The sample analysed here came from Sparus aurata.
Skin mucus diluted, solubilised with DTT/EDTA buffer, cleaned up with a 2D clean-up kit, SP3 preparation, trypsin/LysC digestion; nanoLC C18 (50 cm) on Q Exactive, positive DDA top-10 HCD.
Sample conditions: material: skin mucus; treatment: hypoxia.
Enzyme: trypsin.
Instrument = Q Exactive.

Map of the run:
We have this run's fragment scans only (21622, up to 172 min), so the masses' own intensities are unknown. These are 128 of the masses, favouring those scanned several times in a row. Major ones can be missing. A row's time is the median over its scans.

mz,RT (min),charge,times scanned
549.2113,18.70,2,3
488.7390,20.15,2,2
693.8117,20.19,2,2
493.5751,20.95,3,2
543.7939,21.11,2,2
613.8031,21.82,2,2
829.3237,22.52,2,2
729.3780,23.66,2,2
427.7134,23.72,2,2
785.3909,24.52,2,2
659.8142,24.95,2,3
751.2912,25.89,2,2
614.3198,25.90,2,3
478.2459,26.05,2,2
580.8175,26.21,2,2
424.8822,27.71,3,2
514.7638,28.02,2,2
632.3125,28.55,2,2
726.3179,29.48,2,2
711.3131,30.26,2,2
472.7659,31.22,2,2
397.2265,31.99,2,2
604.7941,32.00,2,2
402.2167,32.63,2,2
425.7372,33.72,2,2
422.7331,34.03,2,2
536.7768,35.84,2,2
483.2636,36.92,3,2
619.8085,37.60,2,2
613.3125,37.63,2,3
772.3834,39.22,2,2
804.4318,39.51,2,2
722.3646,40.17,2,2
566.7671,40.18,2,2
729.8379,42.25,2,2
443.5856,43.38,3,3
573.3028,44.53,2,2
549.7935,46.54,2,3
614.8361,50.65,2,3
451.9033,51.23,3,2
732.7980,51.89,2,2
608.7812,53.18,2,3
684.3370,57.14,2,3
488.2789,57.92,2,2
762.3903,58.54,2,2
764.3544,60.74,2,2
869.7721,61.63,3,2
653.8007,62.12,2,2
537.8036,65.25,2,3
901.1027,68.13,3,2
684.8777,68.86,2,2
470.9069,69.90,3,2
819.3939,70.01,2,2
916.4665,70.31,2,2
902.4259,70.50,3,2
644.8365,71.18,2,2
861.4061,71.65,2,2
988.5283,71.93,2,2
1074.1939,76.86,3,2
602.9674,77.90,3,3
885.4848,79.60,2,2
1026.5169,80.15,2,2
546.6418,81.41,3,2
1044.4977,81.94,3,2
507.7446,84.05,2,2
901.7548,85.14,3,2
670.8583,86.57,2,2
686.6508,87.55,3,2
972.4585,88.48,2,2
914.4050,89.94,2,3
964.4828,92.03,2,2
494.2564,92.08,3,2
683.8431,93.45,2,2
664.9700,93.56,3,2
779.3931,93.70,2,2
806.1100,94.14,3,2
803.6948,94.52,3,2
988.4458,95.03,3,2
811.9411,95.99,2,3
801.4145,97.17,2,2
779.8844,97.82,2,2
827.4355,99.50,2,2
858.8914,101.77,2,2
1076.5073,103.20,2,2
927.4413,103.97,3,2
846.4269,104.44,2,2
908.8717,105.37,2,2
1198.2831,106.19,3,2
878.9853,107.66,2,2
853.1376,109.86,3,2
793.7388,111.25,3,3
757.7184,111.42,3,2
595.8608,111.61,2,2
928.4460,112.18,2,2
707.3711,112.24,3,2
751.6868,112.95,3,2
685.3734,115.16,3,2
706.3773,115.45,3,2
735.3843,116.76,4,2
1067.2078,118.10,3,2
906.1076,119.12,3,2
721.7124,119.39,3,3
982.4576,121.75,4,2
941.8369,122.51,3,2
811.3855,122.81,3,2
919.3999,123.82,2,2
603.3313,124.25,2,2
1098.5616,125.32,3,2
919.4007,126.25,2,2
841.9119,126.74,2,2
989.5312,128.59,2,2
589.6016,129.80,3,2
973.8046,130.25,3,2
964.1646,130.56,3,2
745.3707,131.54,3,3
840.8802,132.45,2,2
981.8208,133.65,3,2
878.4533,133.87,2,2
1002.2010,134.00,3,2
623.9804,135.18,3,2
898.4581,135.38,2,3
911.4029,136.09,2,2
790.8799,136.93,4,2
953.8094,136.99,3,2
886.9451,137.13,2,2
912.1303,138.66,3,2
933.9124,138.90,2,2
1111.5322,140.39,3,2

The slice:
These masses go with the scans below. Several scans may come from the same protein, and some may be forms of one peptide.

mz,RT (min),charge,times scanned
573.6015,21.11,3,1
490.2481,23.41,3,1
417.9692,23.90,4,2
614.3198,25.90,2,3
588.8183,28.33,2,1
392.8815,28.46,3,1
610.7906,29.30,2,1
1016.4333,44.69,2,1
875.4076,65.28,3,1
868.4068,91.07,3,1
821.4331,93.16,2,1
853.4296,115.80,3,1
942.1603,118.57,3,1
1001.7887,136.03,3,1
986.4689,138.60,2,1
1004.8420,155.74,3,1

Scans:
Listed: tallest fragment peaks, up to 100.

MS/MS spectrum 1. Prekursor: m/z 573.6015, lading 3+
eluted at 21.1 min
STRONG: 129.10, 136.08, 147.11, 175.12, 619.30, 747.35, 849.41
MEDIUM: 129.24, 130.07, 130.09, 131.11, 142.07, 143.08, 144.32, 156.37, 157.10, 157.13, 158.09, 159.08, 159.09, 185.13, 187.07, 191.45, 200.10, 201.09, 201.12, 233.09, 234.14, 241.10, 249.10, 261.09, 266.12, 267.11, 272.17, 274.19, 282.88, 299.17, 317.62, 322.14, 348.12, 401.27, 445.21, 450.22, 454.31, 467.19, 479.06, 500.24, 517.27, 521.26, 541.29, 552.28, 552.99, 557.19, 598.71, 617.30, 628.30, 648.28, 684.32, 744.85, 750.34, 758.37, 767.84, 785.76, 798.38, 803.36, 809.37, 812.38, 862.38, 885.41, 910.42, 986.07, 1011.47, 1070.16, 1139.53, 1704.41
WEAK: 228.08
Fragment annotation:
136.08 Imm-Y
157.13 a2
158.09 y1-NH3
175.12 y1
185.13 b2
467.19 AEEH internal
619.30 y5
747.35 y6
767.84 y12^2
803.36 y13^2
809.37 b7
910.42 y7
1011.47 y8
1139.53 y9
Suggested sequence: IAEEHQTYQGC[Carbamidomethyl]VQR
How sure: 0.99
Source protein: Spectrin repeat containing, nuclear envelope family member 3 (SYNE3, A0A671XAG0)

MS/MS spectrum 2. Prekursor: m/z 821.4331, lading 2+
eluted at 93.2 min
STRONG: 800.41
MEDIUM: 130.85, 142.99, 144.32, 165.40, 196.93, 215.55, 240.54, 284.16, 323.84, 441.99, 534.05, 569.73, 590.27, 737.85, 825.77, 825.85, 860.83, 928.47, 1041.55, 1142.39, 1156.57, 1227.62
Fragment annotation:
284.16 b3-H2O
590.27 y5
800.41 y7
928.47 y8
1041.55 y9
1156.57 y10
1227.62 y11
Suggested sequence: ISTLADLQPLASC[Carbamidomethyl]PR
How sure: 0.90
Source protein: Geranylgeranyl transferase type-2 subunit alpha (RABGGTA, A0A671TXI9)

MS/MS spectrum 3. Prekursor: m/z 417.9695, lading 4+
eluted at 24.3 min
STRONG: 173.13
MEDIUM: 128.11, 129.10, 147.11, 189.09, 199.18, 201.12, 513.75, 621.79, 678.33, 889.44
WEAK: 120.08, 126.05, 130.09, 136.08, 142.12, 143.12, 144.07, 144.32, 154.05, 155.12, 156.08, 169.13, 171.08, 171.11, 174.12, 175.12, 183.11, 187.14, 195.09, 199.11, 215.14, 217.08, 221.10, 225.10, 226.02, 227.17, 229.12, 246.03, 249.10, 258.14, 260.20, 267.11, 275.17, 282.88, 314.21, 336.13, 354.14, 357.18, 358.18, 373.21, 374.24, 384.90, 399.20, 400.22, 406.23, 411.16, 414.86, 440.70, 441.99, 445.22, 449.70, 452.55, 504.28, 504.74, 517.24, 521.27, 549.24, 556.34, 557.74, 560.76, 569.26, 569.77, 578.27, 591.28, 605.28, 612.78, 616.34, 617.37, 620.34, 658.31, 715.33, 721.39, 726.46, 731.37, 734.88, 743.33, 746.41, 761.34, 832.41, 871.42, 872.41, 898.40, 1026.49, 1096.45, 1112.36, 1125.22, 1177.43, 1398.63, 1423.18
Fragment annotation:
129.10 y1-H2O
130.09 y1-NH3
147.11 y1
173.13 a2
183.11 b2-H2O
189.09 SE-CO internal
195.09 HG internal
199.18 II-CO internal
201.12 b2
217.08 SE internal
227.17 II internal
249.10 EH-H2O internal
258.14 y2-H2O
267.11 EH internal
314.21 b3
336.13 SEH-H2O internal
354.14 SEH internal
373.21 y3
411.16 SEHG internal
414.86 y11^3
445.22 y8^2
452.55 y12^3
504.74 y9-H2O^2
513.75 y9^2
569.26 y10-H2O^2
569.77 y10-H2O^2+i
578.27 y10^2
612.78 y11-H2O^2
616.34 y5
621.79 y11^2
678.33 y12^2
731.37 y6
832.41 y7
871.42 y8-H2O
872.41 y8-NH3
889.44 y8
1026.49 y9
Suggested sequence: SIIISEHGTDRSPEK
How sure: 0.99
Source protein: Inositol-1-monophosphatase (LOC115570187, A0A671WGG2)

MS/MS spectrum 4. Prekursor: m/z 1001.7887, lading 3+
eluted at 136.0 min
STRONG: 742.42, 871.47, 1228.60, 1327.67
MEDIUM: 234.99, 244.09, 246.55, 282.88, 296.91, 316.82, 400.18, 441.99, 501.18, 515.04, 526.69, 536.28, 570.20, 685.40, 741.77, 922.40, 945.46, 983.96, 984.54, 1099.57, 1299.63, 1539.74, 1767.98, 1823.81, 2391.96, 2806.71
Fragment annotation:
685.40 y6
742.42 y7
871.47 y8
984.54 y9
1099.57 y10
1327.67 y12
Suggested sequence: DTDWSSIHAFC[Carbamidomethyl]DQLNNDLEGPQLATR
How sure: 0.60
Other contenders: other, probability 0.40
Source protein: Golgi associated, gamma adaptin ear containing, ARF binding protein 1 (GGA1, A0A671UX14), if the peptide is right

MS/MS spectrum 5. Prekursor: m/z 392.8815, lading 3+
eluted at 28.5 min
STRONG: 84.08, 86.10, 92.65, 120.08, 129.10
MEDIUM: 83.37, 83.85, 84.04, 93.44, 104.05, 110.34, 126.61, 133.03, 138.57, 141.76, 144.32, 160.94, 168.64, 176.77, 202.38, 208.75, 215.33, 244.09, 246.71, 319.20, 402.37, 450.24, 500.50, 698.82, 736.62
Fragment annotation:
84.04 Imm-E-H2O
84.08 Imm-K-NH3
86.10 Imm-L/I
104.05 Imm-M
129.10 y1-H2O
319.20 y3
450.24 y4
Suggested sequence: KIDQELMTAK
How sure: 0.60
Other contenders: other, probability 0.40
Source protein: Charged multivesicular body protein 4c-like (chmp4ba, A0A671UQ97), if the peptide is right

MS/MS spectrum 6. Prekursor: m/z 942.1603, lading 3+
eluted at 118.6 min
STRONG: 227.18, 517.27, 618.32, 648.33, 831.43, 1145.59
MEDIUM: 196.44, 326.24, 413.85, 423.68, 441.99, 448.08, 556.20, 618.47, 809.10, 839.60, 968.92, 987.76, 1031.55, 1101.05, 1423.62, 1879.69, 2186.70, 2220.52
Fragment annotation:
227.18 b2
326.24 b3
517.27 y5
618.32 y6
831.43 y8
1031.55 y10
1145.59 y11
Suggested sequence: ILVLGGDEPTNINTELNTVNVTPSASR
How sure: 0.90
Source protein: Cullin 7 (CUL7, A0A671YEL9)

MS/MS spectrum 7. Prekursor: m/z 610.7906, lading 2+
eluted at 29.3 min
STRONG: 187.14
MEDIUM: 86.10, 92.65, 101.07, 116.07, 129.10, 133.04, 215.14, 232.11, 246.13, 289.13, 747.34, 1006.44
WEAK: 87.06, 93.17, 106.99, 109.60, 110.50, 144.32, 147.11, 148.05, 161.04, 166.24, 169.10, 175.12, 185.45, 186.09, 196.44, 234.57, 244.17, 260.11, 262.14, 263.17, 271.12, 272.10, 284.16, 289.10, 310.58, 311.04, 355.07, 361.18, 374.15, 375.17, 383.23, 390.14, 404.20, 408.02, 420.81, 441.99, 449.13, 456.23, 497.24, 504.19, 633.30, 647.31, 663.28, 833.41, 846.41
Fragment annotation:
86.10 Imm-L/I
87.06 Imm-N
116.07 y1
133.04 Imm-C(cam)
187.14 a2
215.14 b2
244.17 y2
289.10 GAC[Carbamidomethyl] internal
374.15 C[Carbamidomethyl]VN internal
375.17 b3
390.14 TGAC[Carbamidomethyl] internal
404.20 y3
456.23 b4-H2O
633.30 y6
747.34 y7
846.41 y8
1006.44 y9
Suggested sequence: TIC[Carbamidomethyl]VNTGAC[Carbamidomethyl]KP
How sure: 0.99
Source protein: NK-lysin (LOC115597422, A0A671U0E6)

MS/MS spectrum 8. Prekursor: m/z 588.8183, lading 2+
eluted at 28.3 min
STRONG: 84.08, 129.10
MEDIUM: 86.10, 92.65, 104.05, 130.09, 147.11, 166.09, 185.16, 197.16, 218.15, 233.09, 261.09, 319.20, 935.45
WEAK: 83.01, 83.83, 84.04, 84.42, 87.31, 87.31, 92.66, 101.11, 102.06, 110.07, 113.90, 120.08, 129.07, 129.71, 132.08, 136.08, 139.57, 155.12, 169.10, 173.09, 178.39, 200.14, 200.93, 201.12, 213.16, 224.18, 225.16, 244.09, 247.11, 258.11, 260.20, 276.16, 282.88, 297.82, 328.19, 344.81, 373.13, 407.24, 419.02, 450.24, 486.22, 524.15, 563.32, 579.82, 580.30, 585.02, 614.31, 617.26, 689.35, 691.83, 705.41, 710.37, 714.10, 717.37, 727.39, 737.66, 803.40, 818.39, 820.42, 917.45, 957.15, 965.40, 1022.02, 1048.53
Fragment annotation:
84.04 Imm-E-H2O
84.08 Imm-K-NH3
86.10 Imm-L/I
101.11 a1
102.06 Imm-E
104.05 Imm-M
129.10 y1-H2O
130.09 y1-NH3
147.11 y1
200.14 y2-H2O
201.12 y2-NH3
218.15 y2
224.18 b2-H2O
225.16 b2-NH3
319.20 y3
373.13 DQE internal
450.24 y4
486.22 IDQE internal
563.32 y5
579.82 p-H2O^2
580.30 p-NH3^2
710.37 b6-NH3
727.39 b6
803.40 y7-NH3
820.42 y7
935.45 y8
1048.53 y9
Suggested sequence: KIDQELMTAK
How sure: 0.99
Source protein: Charged multivesicular body protein 4c-like (chmp4ba, A0A671UQ97)

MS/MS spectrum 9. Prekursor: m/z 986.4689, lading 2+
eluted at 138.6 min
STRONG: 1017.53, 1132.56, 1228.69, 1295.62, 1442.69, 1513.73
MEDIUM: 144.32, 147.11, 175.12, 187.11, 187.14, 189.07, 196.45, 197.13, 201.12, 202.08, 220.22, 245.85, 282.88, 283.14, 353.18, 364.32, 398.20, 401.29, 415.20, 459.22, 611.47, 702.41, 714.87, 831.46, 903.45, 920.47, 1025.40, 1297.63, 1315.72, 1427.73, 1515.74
Fragment annotation:
175.12 y1
202.08 b2
401.29 y3
459.22 b5
702.41 y6
831.46 y7
1017.53 y8
1132.56 y9
1295.62 y10
1442.69 y11
1513.73 y12
Suggested sequence: SNSGLAFYDWETAELIR
How sure: 0.90
Source protein: Coatomer subunit beta' (LOC115572341, A0A671W6E6)

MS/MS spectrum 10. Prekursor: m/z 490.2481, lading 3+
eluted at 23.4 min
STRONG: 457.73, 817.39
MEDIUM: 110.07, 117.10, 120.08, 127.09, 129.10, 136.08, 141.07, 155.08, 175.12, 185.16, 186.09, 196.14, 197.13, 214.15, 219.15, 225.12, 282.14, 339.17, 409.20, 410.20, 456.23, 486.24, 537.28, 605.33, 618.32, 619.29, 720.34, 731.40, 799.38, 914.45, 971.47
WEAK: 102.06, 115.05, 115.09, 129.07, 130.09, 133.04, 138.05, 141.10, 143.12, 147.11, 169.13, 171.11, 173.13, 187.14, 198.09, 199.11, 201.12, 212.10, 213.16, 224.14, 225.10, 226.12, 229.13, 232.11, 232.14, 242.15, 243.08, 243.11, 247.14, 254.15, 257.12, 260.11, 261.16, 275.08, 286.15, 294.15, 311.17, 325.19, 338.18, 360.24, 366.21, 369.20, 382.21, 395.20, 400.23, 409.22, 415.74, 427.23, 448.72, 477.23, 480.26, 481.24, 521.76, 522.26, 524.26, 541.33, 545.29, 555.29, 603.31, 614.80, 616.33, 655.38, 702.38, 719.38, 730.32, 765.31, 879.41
Fragment annotation:
120.08 Imm-F
129.07 b2
175.12 y1
229.13 a3
232.14 y2
257.12 b3
286.15 y3-NH3
338.18 y7^2
Suggested sequence: GAQGPPGATGFPGAAGR
How sure: 0.90
Source protein: a variant or close relative of Collagen, type I, alpha 1a (col1a1a, A0A671YMN4)

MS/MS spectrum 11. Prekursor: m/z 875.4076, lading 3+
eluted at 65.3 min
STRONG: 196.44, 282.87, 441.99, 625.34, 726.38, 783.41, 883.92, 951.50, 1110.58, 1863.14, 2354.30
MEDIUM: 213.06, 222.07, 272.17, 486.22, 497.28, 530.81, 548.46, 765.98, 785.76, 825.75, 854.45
Fragment annotation:
272.17 y2
497.28 y5
625.34 y7
726.38 y8
783.41 y9
854.45 y10
951.50 y11
Suggested sequence: GFTGM[Oxidation]QGPPGPAGASGETGPAGTAGPAGPR
How sure: 0.60
Other contenders: other, probability 0.40
Source protein: Collagen, type I, alpha 1a (col1a1a, A0A671YMN4), if the peptide is right

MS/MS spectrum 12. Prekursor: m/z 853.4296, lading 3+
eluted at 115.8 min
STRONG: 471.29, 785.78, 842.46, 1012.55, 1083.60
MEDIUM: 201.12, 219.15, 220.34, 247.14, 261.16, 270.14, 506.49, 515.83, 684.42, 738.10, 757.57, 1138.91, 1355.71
Fragment annotation:
261.16 y2
270.14 b3-H2O
471.29 y4
842.46 y7
1083.60 y9
Suggested sequence: TSVLQSELQSC[Carbamidomethyl]NQLQELEPLNK
How sure: 0.60
Other contenders: other, probability 0.40
Source protein: Geranylgeranyl transferase type-2 subunit alpha (RABGGTA, A0A671TXI9), if the peptide is right

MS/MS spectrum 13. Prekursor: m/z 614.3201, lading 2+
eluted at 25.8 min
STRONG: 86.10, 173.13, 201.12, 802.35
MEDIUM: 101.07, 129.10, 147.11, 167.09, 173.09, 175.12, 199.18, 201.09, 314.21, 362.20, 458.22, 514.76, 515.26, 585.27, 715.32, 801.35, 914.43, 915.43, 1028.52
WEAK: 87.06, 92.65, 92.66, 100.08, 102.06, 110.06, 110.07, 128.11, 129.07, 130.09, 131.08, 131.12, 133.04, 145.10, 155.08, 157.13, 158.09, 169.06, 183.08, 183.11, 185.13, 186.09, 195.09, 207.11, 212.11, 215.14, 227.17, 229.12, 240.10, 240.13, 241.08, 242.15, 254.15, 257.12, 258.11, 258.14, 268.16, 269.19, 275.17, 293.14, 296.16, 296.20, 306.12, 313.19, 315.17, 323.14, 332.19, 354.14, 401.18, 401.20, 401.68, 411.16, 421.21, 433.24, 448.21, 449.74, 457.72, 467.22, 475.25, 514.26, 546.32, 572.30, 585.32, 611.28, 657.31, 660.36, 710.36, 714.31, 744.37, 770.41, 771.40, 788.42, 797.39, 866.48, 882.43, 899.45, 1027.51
Compared with scan 3, this peptide measures about 441.22 Da lighter. Recurring here: that scan's b2 and b3. Shifted by that mass, divided by the ion's charge: scan 3's y5 to 175.12 (y1 here), y8 to 448.21 (y4 here), y9 to 585.27 (y5 here), y9^2 to 293.14 (y5^2 here), y11^2 to 401.18 (y7^2 here).
Fragment annotation:
86.10 Imm-L/I
102.06 Imm-E
110.07 Imm-H
158.09 y1-NH3
167.09 HG-CO internal
173.13 a2
175.12 y1
183.11 b2-H2O
195.09 HG internal
199.18 II-CO internal
201.12 b2
227.17 II internal
293.14 y5^2
296.20 b3-H2O
314.21 b3
354.14 SEH internal
401.18 y7^2
411.16 SEHG internal
448.21 y4
457.72 y8^2
467.22 ISEH internal
514.26 y9^2
585.27 y5
714.31 y6
801.35 y7
914.43 y8
1027.51 y9
Suggested sequence: SIIISEHGTDR
How sure: 0.99
Source protein: Inositol-1-monophosphatase (LOC115570187, A0A671WGG2)

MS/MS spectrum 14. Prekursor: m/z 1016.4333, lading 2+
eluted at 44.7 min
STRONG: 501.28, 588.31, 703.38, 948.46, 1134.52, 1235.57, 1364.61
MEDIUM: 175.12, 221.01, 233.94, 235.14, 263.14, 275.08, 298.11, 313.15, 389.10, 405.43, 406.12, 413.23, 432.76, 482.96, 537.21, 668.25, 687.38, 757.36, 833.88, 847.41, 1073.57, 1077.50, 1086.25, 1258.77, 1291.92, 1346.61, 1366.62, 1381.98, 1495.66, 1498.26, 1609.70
Fragment annotation:
175.12 y1
235.14 a2
263.14 b2
275.08 C[Carbamidomethyl]N internal
406.12 C[Carbamidomethyl]NM internal
501.28 y4
537.21 b4
588.31 y5
668.25 b5
687.38 y6
847.41 y7
948.46 y8
1077.50 y9
1134.52 y10
1235.57 y11
1346.61 y12-H2O
1364.61 y12
1495.66 y13
1609.70 y14
Suggested sequence: VYC[Carbamidomethyl]NMETGETC[Carbamidomethyl]VSPTQR
How sure: 0.99
Source protein: Collagen, type I, alpha 1a (col1a1a, A0A671YMN4)

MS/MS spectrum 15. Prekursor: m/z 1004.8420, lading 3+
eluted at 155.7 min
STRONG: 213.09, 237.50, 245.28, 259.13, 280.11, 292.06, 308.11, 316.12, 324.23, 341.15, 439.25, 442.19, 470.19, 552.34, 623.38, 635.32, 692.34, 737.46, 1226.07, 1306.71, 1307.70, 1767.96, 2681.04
Fragment annotation:
324.23 b3
341.15 PDQ internal
439.25 PIID internal
470.19 PDQE internal
552.34 b5
623.38 PIIDIA internal
635.32 y5
692.34 y6
1306.71 b13
Suggested sequence: LPIIDIAPMDVGAPDQEFGVEIGPVC[Carbamidomethyl]FL
How sure: 0.60
Other contenders: other, probability 0.40

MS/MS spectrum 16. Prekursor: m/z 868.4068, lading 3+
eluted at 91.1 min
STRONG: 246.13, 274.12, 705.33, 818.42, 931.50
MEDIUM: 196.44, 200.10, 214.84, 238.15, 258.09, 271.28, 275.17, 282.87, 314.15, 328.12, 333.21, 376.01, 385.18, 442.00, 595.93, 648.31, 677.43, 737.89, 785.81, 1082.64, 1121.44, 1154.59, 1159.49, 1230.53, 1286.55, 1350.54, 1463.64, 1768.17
Fragment annotation:
200.10 b2
275.17 y2
314.15 b3
385.18 b4
648.31 y5
705.33 y6
818.42 y7
931.50 y8
1230.53 b11
Suggested sequence: AQNAPC[Carbamidomethyl]VTEC[Carbamidomethyl]VEAGNALLGC[Carbamidomethyl]NVQK
How sure: 0.90
Source protein: a variant or close relative of von Willebrand factor A domain-containing protein 5A-like (LOC115566878, A0A671W736)

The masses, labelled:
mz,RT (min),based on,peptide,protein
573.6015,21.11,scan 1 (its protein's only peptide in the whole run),IAEEHQTYQGC[Carbamidomethyl]VQR,SYNE3 (rests on one peptide)
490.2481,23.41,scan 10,GAQGPPGATGFPGAAGR,a variant or close relative of col1a1a
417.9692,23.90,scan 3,SIIISEHGTDRSPEK,Inositol-1-monophosphatase (A0A671WGG2)
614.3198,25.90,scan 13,SIIISEHGTDR,Inositol-1-monophosphatase (A0A671WGG2)
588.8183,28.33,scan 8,KIDQELMTAK,chmp4ba
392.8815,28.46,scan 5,KIDQELMTAK (uncertain),"chmp4ba, if the peptide is right"
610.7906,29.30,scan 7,TIC[Carbamidomethyl]VNTGAC[Carbamidomethyl]KP,NK-lysin (A0A671U0E6)
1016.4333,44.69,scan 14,VYC[Carbamidomethyl]NMETGETC[Carbamidomethyl]VSPTQR,col1a1a
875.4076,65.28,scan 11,GFTGM[Oxidation]QGPPGPAGASGETGPAGTAGPAGPR (uncertain),"col1a1a, if the peptide is right"
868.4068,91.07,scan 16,AQNAPC[Carbamidomethyl]VTEC[Carbamidomethyl]VEAGNALLGC[Carbamidomethyl]NVQK,a variant or close relative of von Willebrand factor A domain-containing protein 5A-like (A0A671W736)
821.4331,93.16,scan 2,ISTLADLQPLASC[Carbamidomethyl]PR,RABGGTA
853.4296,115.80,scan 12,TSVLQSELQSC[Carbamidomethyl]NQLQELEPLNK (uncertain),"RABGGTA, if the peptide is right"
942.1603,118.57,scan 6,ILVLGGDEPTNINTELNTVNVTPSASR,CUL7
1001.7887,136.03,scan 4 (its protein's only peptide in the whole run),DTDWSSIHAFC[Carbamidomethyl]DQLNNDLEGPQLATR (uncertain),"GGA1, if the peptide is right (rests on one peptide)"
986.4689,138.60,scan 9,SNSGLAFYDWETAELIR,Coatomer subunit beta' (A0A671W6E6)
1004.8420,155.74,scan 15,LPIIDIAPMDVGAPDQEFGVEIGPVC[Carbamidomethyl]FL (uncertain),-

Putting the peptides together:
- Scans 3 and 13: 2 peptides of Inositol-1-monophosphatase (LOC115570187, A0A671WGG2). These scans cover residues 160-174 of its 284 residues.
- Scans 10 and 14: 2 peptides of Collagen, type I, alpha 1a (col1a1a, A0A671YMN4) or of its close relatives. Scan 11 may belong here too.